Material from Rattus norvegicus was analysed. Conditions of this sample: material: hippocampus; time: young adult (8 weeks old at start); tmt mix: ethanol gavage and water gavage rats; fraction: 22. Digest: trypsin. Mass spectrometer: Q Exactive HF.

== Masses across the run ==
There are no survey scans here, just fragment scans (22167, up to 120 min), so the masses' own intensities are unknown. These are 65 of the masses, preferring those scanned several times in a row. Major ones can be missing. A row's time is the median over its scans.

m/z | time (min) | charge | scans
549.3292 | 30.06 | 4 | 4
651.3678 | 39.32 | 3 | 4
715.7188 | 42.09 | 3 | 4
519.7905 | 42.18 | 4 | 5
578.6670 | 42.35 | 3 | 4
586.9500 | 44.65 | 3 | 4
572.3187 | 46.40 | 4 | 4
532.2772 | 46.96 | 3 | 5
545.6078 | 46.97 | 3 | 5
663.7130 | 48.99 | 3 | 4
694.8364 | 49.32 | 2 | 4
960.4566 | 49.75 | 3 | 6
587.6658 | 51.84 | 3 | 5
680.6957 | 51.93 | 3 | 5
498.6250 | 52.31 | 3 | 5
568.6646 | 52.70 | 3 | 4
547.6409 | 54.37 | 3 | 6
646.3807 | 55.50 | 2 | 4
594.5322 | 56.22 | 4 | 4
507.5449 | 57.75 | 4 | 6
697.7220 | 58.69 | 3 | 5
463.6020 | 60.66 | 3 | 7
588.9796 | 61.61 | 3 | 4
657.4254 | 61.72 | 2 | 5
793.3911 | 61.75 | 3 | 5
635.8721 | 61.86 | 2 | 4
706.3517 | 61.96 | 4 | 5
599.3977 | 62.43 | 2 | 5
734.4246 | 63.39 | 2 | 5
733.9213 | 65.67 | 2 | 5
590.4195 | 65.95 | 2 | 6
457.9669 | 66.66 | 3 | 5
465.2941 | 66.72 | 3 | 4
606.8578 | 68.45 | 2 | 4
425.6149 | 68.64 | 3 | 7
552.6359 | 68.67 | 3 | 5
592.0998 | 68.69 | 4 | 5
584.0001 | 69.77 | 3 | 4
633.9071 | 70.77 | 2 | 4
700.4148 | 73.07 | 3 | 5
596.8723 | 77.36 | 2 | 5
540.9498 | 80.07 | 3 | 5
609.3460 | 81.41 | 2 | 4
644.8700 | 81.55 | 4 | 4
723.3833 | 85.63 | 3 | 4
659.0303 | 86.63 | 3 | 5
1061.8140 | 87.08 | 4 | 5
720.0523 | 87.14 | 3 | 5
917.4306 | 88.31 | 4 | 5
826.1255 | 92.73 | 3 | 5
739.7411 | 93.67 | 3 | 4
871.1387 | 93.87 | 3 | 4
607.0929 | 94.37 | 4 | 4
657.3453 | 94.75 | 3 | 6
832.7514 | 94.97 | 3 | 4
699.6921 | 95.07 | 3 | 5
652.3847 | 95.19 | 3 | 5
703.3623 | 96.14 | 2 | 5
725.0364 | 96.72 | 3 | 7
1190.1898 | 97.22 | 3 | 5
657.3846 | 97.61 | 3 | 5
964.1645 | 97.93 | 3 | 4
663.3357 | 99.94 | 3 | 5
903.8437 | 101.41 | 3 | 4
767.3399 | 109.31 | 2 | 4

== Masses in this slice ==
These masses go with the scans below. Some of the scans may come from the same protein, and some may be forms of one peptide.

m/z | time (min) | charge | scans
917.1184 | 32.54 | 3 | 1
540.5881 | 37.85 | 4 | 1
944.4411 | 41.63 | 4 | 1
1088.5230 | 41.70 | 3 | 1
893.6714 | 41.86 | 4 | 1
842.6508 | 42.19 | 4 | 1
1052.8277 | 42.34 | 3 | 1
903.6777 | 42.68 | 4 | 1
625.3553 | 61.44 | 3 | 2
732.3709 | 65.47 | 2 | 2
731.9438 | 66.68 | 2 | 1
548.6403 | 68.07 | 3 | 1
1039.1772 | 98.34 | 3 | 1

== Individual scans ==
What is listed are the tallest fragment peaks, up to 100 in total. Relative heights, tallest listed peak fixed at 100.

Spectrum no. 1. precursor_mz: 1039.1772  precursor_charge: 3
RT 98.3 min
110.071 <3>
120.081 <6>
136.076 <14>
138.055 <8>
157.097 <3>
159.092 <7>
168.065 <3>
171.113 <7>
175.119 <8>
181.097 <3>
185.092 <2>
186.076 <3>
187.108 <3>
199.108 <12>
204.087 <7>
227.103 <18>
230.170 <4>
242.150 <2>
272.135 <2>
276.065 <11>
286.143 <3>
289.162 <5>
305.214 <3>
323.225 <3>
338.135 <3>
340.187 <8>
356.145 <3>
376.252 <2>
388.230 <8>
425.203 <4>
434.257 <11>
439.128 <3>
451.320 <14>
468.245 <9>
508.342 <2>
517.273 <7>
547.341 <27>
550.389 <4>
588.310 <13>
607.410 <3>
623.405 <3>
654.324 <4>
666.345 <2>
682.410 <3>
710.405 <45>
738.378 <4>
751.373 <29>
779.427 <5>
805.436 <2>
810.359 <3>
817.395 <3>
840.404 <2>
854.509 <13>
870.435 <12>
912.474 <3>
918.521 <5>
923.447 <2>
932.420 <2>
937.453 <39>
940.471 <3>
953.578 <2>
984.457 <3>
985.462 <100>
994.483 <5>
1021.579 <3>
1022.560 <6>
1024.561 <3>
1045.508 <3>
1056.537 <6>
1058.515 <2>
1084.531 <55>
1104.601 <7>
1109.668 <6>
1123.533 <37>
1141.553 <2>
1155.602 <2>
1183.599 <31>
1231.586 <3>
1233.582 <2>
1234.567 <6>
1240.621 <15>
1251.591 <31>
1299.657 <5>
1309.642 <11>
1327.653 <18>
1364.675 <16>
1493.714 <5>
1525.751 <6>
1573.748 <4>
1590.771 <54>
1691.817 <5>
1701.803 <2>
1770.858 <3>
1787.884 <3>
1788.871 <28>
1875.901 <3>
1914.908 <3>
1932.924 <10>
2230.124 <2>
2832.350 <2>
Match: [+304.2071]-ELYC[+57.0215]DVVGSPTPEIQWWYAEVNR
Conf.: 0.99
Source protein: Neuroplastin (Nptn, P97546)
Matched peaks: 136.076 (Y immonium), 157.097 (VG internal), 159.092 (W immonium), 171.113 (PT-28 internal), 175.119 (y1), 181.097 (PT-18 internal), 185.092 (SP internal), 199.108 (PT internal), 227.103 (PE internal), 242.150 (IQ internal), 272.135 (y2-17), 276.065 (C[+57.0215]D internal), 286.143 (y5-17^2), 289.162 (y2), 305.214 (tag ion), 340.187 (PEI internal), 388.230 (y3), 425.203 (PTPE internal), 434.257 (b1), 439.128 (YC[+57.0215]D internal), 468.245 (PEIQ internal), 517.273 (y4), 547.341 (b2), 588.310 (y5), 654.324 (PEIQW internal), 666.345 (PTPEIQ internal), 682.410 (a3), 710.405 (b3), 751.373 (y6), 840.404 (PEIQWW internal), 870.435 (b4), 937.453 (y7), 985.462 (b5), 1056.537 (a6), 1084.531 (b6), 1123.533 (y8), 1155.602 (a7), 1183.599 (b7), 1233.582 (y9-18), 1234.567 (y9-17), 1240.621 (b8), 1251.591 (y9), 1299.657 (a9), 1309.642 (b9-18), 1327.653 (b9), 1364.675 (y10), 1493.714 (y11), 1525.751 (b11), 1573.748 (y12-17), 1590.771 (y12), 1691.817 (y13), 1770.858 (y14-18), 1788.871 (y14), 1875.901 (y15), 1914.908 (y16-18), 1932.924 (y16)

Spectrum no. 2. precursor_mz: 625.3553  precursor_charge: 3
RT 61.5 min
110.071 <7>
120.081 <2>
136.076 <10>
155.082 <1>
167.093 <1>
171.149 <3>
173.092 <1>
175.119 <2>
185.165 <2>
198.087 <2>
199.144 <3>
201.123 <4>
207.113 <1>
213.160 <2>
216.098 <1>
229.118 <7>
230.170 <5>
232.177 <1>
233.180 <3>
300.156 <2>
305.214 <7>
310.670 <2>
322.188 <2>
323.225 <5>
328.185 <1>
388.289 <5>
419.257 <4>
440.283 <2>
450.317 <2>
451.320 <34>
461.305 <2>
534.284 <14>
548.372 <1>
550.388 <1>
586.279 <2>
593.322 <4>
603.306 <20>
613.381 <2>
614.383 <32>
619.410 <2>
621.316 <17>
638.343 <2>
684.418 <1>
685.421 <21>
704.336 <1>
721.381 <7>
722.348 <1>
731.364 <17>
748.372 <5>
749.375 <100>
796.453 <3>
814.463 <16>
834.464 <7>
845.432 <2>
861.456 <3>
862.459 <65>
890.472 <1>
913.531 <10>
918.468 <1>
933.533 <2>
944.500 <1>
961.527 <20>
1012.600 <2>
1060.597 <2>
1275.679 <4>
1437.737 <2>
Match: [+304.2071]-NDSQLVVEAYK[+304.2071]
Conf.: 0.99
Source protein: Formin-binding protein 1 (Fnbp1, Q8R511)
Matched peaks: 136.076 (Y immonium), 171.149 (VV-28 internal), 185.165 (LV-28 internal), 198.087 (SQ-18 internal), 199.144 (VV internal), 201.123 (VE-28 internal), 213.160 (LV internal), 216.098 (SQ internal), 229.118 (VE internal), 300.156 (VEA internal), 305.214 (tag ion), 328.185 (VVE internal), 419.257 (b1), 440.283 (QLVV internal), 451.320 (y1), 534.284 (b2), 593.322 (a3), 603.306 (b3-18), 614.383 (y2), 621.316 (b3), 685.421 (y3), 721.381 (a4), 731.364 (b4-18), 749.375 (b4), 796.453 (y4-18), 814.463 (y4), 834.464 (a5), 845.432 (b5-17), 862.459 (b5), 913.531 (y5), 933.533 (a6), 944.500 (b6-17), 961.527 (b6), 1012.600 (y6), 1060.597 (b7)

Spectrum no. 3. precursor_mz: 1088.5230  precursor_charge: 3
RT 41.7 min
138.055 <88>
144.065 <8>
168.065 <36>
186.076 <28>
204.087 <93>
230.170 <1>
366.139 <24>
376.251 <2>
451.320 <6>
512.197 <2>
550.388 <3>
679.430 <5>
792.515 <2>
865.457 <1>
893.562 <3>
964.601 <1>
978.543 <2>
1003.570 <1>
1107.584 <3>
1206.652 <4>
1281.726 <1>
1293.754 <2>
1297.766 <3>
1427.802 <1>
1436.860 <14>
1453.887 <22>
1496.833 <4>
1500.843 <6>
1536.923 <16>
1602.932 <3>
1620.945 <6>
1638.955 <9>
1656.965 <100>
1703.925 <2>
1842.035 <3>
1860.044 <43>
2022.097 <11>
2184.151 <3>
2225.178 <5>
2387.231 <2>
Match: [+304.2071]-AN[+1809.6661]ATIEVK[+304.2071]
Conf.: 0.90
Source protein: Neuroplastin (Nptn, P97546)
Matched peaks: 138.055 (HexNAc fragment oxonium), 144.065 (HexNAc fragment oxonium), 168.065 (HexNAc-2H2O oxonium), 186.076 (HexNAc-H2O oxonium), 204.087 (HexNAc oxonium), 366.139 (HexHexNAc oxonium), 376.251 (b1), 451.320 (y1), 512.197 (HexHexNAcFuc oxonium), 550.388 (y2), 679.430 (y3), 792.515 (y4), 893.562 (y5), 964.601 (y6), 1003.570 (b7), 1453.887 (Y0), 1656.965 (Y1), 1860.044 (Y2), 2022.097 (Y3), 2184.151 (Y4)

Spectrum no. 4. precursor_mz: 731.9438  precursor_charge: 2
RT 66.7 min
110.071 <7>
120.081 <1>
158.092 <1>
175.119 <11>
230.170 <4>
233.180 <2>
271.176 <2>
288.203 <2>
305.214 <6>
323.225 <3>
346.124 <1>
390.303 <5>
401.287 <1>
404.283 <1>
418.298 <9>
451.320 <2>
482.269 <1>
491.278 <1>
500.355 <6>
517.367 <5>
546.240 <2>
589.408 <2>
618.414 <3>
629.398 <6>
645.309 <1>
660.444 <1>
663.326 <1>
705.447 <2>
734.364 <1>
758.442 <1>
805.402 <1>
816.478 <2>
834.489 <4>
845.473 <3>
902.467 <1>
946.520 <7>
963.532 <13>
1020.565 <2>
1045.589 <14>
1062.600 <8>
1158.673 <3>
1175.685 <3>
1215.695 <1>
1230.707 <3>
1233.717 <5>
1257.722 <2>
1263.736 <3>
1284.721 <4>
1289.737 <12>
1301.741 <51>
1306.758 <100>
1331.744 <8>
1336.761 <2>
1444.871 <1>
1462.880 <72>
Match: [+304.2071]-IVTSEEVIIR
Conf.: 0.99
Source protein: Neuroplastin (Nptn, P97546)
Matched peaks: 158.092 (y1-17), 175.119 (y1), 271.176 (y2-17), 288.203 (y2), 305.214 (tag ion), 346.124 (SEE internal), 390.303 (a1), 401.287 (y3), 418.298 (b1), 500.355 (y4), 517.367 (b2), 618.414 (b3), 629.398 (y5), 705.447 (b4), 758.442 (y6), 816.478 (b5-18), 834.489 (b5), 845.473 (y7), 946.520 (y8), 963.532 (b6), 1045.589 (y9), 1062.600 (b7), 1175.685 (b8), 1462.880 (precursor)

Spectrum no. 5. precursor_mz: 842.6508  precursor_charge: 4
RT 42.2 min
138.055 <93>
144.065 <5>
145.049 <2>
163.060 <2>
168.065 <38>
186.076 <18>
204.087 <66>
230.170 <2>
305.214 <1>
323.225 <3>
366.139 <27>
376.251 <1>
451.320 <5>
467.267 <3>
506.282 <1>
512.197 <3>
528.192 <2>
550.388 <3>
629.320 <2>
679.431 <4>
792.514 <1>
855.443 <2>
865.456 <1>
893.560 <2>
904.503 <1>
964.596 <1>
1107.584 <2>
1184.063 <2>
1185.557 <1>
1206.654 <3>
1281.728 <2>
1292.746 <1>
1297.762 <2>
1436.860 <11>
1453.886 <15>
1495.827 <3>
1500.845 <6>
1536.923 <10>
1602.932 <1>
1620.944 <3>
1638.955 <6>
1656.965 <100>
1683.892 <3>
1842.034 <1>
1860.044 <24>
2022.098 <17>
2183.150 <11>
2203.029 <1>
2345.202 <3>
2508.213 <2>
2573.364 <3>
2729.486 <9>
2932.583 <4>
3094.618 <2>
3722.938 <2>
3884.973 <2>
Match: [+304.2071]-ANATIEVK[+304.2071] with an N-glycan of about 1914 Da, composition not settled
Conf.: 0.90
Source protein: Neuroplastin (Nptn, P97546)
Matched peaks: 138.055 (HexNAc fragment oxonium), 144.065 (HexNAc fragment oxonium), 168.065 (HexNAc-2H2O oxonium), 186.076 (HexNAc-H2O oxonium), 204.087 (HexNAc oxonium), 305.214 (tag ion), 366.139 (HexHexNAc oxonium), 376.251 (b1), 451.320 (y1), 506.282 (Y3^4), 528.192 (Hex2HexNAc oxonium), 550.388 (y2), 679.431 (y3), 792.514 (y4), 893.560 (y5), 904.503 (b6), 964.596 (y6), 1453.886 (Y0), 1656.965 (Y1), 1860.044 (Y2), 2022.098 (Y3)

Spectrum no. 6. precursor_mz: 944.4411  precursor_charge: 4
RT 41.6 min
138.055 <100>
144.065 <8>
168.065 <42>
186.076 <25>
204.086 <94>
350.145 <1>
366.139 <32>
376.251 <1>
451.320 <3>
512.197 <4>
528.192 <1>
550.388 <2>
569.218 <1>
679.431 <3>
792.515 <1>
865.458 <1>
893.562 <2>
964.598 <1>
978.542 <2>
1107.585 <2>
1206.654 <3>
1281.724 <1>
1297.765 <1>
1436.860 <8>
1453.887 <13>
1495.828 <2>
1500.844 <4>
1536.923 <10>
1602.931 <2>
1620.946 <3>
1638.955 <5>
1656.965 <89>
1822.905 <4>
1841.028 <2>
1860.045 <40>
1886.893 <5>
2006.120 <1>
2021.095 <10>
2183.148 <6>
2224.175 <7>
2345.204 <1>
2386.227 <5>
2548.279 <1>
Match: [+304.2071]-ANATIEVK[+304.2071] carrying about 2321 Da of N-glycan of unsettled composition
Conf.: 0.90
Source protein: Neuroplastin (Nptn, P97546)
Matched peaks: 138.055 (HexNAc fragment oxonium), 144.065 (HexNAc fragment oxonium), 168.065 (HexNAc-2H2O oxonium), 186.076 (HexNAc-H2O oxonium), 204.086 (HexNAc oxonium), 366.139 (HexHexNAc oxonium), 376.251 (b1), 451.320 (y1), 512.197 (HexHexNAcFuc oxonium), 528.192 (Hex2HexNAc oxonium), 550.388 (y2), 679.431 (y3), 792.515 (y4), 893.562 (y5), 964.598 (y6), 1453.887 (Y0), 1656.965 (Y1), 1860.045 (Y2), 2006.120 (Y2+Fuc)

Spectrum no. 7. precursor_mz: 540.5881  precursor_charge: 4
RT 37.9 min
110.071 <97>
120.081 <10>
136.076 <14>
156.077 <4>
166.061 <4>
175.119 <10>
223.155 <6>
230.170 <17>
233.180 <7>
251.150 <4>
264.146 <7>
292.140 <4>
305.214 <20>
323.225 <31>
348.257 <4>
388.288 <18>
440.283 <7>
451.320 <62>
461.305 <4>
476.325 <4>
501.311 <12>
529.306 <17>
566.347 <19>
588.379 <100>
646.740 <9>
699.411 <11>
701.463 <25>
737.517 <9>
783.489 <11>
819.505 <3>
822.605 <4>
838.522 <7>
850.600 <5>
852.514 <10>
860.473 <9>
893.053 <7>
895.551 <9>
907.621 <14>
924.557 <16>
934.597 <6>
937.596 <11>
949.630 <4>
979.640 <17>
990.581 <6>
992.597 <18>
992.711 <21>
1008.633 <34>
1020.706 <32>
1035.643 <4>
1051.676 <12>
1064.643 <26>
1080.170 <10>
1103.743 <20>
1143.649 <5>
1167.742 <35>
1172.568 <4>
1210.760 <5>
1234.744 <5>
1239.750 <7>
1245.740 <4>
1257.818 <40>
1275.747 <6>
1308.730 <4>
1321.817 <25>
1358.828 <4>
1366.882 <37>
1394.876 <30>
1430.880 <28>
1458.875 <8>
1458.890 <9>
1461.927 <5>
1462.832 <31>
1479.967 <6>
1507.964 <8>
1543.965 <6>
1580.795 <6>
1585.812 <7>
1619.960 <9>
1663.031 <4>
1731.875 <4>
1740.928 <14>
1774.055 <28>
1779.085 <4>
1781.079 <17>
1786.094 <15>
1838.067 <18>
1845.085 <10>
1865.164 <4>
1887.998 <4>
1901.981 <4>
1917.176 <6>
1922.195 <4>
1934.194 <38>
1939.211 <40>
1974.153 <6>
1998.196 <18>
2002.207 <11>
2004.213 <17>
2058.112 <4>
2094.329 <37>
Match: [+304.2071]-K[+304.2071]IGIM[+15.9949]PGHIHK[+304.2071]
Conf.: 0.98
Source protein: Succinate--CoA ligase [ADP/GDP-forming] subunit alpha, mitochondrial (Suclg1, P13086)
Matched peaks: 110.071 (H immonium), 292.140 (PGH internal), 305.214 (tag ion), 451.320 (y1), 588.379 (y2), 701.463 (y3), 737.517 (b1), 822.605 (a2), 838.522 (y4), 850.600 (b2), 895.551 (y5), 907.621 (b3), 992.597 (y6), 992.711 (a4), 1020.706 (b4), 1080.170 (precursor^2), 1103.743 (b5-64), 1167.742 (b5), 1245.740 (y9-64), 1257.818 (b7-64), 1321.817 (b7), 1358.828 (y10-64), 1394.876 (b8-64), 1430.880 (a8), 1458.875 (b8), 1507.964 (b9-64)

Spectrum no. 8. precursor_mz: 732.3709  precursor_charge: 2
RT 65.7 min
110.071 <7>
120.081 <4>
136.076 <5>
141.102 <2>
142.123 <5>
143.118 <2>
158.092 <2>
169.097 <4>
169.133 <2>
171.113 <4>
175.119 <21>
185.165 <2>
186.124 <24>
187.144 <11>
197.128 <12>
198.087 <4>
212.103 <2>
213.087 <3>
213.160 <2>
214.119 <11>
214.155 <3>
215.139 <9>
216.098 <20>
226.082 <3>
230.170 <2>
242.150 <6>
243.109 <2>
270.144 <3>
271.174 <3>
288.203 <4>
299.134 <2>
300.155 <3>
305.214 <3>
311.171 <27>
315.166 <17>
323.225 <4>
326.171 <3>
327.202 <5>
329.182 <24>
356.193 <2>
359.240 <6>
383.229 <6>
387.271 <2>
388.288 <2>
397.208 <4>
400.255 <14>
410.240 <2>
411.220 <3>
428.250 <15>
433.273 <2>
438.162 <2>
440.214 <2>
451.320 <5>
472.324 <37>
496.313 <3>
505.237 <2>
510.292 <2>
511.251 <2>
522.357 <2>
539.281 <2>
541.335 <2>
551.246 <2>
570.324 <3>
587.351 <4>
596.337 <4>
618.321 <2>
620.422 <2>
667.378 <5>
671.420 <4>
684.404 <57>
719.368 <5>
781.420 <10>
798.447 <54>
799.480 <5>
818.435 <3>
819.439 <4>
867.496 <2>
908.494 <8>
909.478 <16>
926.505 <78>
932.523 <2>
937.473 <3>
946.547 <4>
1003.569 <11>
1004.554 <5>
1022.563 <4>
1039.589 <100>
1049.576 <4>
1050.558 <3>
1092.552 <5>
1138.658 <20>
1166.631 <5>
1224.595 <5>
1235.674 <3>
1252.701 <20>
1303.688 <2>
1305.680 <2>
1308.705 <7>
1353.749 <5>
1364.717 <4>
Match: no reliable match

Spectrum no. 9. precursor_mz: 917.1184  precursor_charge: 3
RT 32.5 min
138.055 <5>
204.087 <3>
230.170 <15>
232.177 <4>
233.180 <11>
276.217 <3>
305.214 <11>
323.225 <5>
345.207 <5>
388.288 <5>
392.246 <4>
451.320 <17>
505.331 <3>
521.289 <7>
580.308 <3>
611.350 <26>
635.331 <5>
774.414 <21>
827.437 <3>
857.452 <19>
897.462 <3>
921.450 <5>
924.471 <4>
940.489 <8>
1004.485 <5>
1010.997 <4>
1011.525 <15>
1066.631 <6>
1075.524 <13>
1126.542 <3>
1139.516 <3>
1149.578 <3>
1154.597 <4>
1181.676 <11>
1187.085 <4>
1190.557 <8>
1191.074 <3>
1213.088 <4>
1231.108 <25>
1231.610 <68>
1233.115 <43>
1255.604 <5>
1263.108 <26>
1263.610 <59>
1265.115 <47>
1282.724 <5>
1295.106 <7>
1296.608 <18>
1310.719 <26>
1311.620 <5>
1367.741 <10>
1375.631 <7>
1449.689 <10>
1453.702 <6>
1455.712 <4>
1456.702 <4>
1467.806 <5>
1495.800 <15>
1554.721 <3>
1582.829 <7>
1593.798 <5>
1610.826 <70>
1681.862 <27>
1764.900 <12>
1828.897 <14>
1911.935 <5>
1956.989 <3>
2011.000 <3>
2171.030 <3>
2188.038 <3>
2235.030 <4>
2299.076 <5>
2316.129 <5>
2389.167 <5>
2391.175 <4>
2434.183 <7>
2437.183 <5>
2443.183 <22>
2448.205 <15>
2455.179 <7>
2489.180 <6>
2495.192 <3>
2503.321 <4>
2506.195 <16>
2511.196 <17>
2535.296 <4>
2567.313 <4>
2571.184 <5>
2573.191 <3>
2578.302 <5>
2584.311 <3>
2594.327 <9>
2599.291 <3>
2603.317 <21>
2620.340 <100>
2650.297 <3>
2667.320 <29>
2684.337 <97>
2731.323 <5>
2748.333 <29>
Match: [+304.2071]-SENK[+304.2071]NEGQDAM[+15.9949]M[+15.9949]YC[+57.0215]K[+304.2071]
Conf.: 0.99
Source protein: Neuroplastin (Nptn, P97546)
Matched peaks: 305.214 (tag ion), 392.246 (b1), 451.320 (y1), 521.289 (b2), 611.350 (y2), 635.331 (b3), 774.414 (y3), 857.452 (y4-64), 921.450 (y4), 1004.485 (y5-64), 1075.524 (y6-64), 1139.516 (y6), 1181.676 (b5), 1190.557 (y7-64), 1282.724 (a6), 1310.719 (b6), 1367.741 (b7), 1375.631 (y9-64), 1467.806 (a8), 1495.800 (b8), 1582.829 (a9), 1593.798 (b9-17), 1610.826 (b9), 1681.862 (b10), 1764.900 (b11-64), 1828.897 (b11), 1911.935 (b12-64), 2235.030 (b14-64)

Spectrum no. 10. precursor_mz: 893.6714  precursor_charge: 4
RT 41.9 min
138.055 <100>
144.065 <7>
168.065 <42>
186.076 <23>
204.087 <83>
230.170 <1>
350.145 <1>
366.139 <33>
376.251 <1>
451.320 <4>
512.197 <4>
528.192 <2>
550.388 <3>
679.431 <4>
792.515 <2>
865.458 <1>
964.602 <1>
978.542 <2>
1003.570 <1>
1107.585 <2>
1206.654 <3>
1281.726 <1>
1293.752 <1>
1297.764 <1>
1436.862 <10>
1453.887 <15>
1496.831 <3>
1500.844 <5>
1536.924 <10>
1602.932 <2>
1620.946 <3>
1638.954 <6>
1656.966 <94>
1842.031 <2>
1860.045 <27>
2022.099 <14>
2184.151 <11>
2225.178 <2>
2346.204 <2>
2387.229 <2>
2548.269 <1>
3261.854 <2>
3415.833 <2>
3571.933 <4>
Match: [+304.2071]-ANATIEVK[+304.2071], glycosylated (about 2118 Da of glycan, composition uncertain)
Conf.: 0.90
Source protein: Neuroplastin (Nptn, P97546)
Matched peaks: 138.055 (HexNAc fragment oxonium), 144.065 (HexNAc fragment oxonium), 168.065 (HexNAc-2H2O oxonium), 186.076 (HexNAc-H2O oxonium), 204.087 (HexNAc oxonium), 366.139 (HexHexNAc oxonium), 376.251 (b1), 451.320 (y1), 512.197 (HexHexNAcFuc oxonium), 528.192 (Hex2HexNAc oxonium), 550.388 (y2), 679.431 (y3), 792.515 (y4), 964.602 (y6), 1003.570 (b7), 1453.887 (Y0), 1656.966 (Y1), 1860.045 (Y2), 2022.099 (Y3), 2184.151 (Y4), 2346.204 (Y5)

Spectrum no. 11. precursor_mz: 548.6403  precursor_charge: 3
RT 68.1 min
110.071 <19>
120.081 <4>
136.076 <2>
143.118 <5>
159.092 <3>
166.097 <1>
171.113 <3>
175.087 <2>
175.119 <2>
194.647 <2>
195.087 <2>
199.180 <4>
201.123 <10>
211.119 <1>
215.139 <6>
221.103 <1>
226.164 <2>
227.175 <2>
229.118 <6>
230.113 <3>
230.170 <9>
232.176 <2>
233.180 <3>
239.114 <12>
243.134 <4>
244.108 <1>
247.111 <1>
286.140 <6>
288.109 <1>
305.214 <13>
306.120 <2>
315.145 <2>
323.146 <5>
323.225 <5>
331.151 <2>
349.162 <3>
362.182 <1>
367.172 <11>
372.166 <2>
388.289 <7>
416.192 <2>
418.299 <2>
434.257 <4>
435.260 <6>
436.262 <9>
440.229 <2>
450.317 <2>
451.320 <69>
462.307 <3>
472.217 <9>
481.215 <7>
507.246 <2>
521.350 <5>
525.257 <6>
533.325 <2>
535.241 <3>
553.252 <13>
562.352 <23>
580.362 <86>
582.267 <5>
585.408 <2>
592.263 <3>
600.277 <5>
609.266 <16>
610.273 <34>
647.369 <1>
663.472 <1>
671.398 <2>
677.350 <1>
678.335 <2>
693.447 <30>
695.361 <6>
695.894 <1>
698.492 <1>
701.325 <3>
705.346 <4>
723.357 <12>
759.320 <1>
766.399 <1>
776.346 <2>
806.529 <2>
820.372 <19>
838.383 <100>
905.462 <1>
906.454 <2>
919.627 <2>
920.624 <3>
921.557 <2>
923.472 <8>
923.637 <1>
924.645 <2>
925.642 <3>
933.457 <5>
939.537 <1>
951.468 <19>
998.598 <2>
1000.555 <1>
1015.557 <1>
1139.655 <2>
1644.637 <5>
Match: HTQWGIDILEK[+304.2071]
Conf.: 0.99
Source protein: Formin-binding protein 1 (Fnbp1, Q8R511)
Matched peaks: 110.071 (H immonium), 143.118 (GI-28 internal), 159.092 (W immonium), 171.113 (GI internal), 175.087 (b3-18^2), 199.180 (IL-28 internal), 201.123 (ID-28 internal), 211.119 (a2), 215.139 (LE-28 internal), 221.103 (b2-18), 226.164 (y1^2), 227.175 (IL internal), 229.118 (ID internal), 230.113 (TQ internal), 239.114 (b2), 243.134 (LE internal), 244.108 (WG internal), 286.140 (GID internal), 305.214 (tag ion), 315.145 (QW internal), 349.162 (b3-18), 362.182 (b6^2), 367.172 (b3), 372.166 (QWG internal), 416.192 (TQW internal), 451.320 (y1), 472.217 (WGID internal), 525.257 (a4), 535.241 (b4-18), 553.252 (b4), 562.352 (y2-18), 580.362 (y2), 592.263 (b5-18), 610.273 (b5), 693.447 (y3), 695.361 (a6), 705.346 (b6-18), 723.357 (b6), 806.529 (y4), 820.372 (b7-18), 838.383 (b7), 921.557 (y5), 923.472 (a8), 933.457 (b8-18), 951.468 (b8)

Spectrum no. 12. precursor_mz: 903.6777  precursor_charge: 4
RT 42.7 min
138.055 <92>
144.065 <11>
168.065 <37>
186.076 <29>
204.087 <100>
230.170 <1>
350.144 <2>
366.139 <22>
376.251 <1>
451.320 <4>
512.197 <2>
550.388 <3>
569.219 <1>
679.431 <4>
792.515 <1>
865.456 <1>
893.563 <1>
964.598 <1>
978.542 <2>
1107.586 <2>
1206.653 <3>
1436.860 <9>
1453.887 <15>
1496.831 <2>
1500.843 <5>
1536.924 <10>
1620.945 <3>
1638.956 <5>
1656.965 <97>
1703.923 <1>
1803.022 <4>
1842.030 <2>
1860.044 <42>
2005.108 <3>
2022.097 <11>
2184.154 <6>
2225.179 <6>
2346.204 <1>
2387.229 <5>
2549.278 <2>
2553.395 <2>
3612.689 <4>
Match: [+304.2071]-ANATIEVK[+304.2071] plus an N-glycan near 2158 Da; its composition is open
Conf.: 0.90
Source protein: Neuroplastin (Nptn, P97546)
Matched peaks: 138.055 (HexNAc fragment oxonium), 144.065 (HexNAc fragment oxonium), 168.065 (HexNAc-2H2O oxonium), 186.076 (HexNAc-H2O oxonium), 204.087 (HexNAc oxonium), 366.139 (HexHexNAc oxonium), 376.251 (b1), 451.320 (y1), 550.388 (y2), 679.431 (y3), 792.515 (y4), 893.563 (y5), 964.598 (y6), 1453.887 (Y0), 1656.965 (Y1), 1860.044 (Y2), 2022.097 (Y3), 2184.154 (Y4), 2346.204 (Y5)

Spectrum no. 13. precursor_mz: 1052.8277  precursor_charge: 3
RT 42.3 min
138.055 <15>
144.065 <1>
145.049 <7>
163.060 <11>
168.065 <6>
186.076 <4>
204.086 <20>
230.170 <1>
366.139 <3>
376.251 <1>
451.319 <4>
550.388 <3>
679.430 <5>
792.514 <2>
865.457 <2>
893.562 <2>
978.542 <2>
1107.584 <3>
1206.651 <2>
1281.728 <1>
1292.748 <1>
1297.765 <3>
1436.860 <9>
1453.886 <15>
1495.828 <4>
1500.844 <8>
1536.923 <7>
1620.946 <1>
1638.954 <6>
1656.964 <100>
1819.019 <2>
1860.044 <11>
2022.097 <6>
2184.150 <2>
Match: [+304.2071]-AN[+1702.5813]ATIEVK[+304.2071]
Conf.: 0.90
Source protein: Neuroplastin (Nptn, P97546)
Matched peaks: 138.055 (HexNAc fragment oxonium), 144.065 (HexNAc fragment oxonium), 168.065 (HexNAc-2H2O oxonium), 186.076 (HexNAc-H2O oxonium), 204.086 (HexNAc oxonium), 366.139 (HexHexNAc oxonium), 376.251 (b1), 451.319 (y1), 550.388 (y2), 679.430 (y3), 792.514 (y4), 893.562 (y5), 1453.886 (Y0), 1656.964 (Y1), 1860.044 (Y2), 2022.097 (Y3), 2184.150 (Y4)

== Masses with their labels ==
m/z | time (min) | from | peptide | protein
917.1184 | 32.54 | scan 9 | [+304.2071]-SENK[+304.2071]NEGQDAM[+15.9949]M[+15.9949]YC[+57.0215]K[+304.2071] | Nptn
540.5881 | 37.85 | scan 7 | [+304.2071]-K[+304.2071]IGIM[+15.9949]PGHIHK[+304.2071] | Suclg1
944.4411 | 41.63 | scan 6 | [+304.2071]-ANATIEVK[+304.2071] plus an N-glycan near 2321 Da; its composition is open | Nptn
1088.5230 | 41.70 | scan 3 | [+304.2071]-AN[+1809.6661]ATIEVK[+304.2071] | Nptn
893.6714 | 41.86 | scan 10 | [+304.2071]-ANATIEVK[+304.2071], glycosylated (about 2118 Da of glycan, composition uncertain) | Nptn
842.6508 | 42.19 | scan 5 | [+304.2071]-ANATIEVK[+304.2071] carrying about 1914 Da of N-glycan of unsettled composition | Nptn
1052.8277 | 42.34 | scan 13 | [+304.2071]-AN[+1702.5813]ATIEVK[+304.2071] | Nptn
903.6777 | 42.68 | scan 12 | [+304.2071]-ANATIEVK[+304.2071] plus an N-glycan near 2158 Da; its composition is open | Nptn
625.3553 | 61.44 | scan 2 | [+304.2071]-NDSQLVVEAYK[+304.2071] | Fnbp1
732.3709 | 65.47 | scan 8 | no label | -
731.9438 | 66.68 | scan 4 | [+304.2071]-IVTSEEVIIR | Nptn
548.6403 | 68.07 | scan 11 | HTQWGIDILEK[+304.2071] | Fnbp1
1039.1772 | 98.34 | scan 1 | [+304.2071]-ELYC[+57.0215]DVVGSPTPEIQWWYAEVNR | Nptn

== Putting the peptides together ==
- Scans 1, 3, 4, 5, 6, 9, 10, 12 and 13: 4 peptides of Neuroplastin (Nptn, P97546). These scans cover residues 49-71, 150-159, 227-234 and 245-259 of its 393 residues.
- Scans 2 and 11: 2 peptides of Formin-binding protein 1 (Fnbp1, Q8R511). These scans cover residues 17-27 and 263-273 of its 616 residues.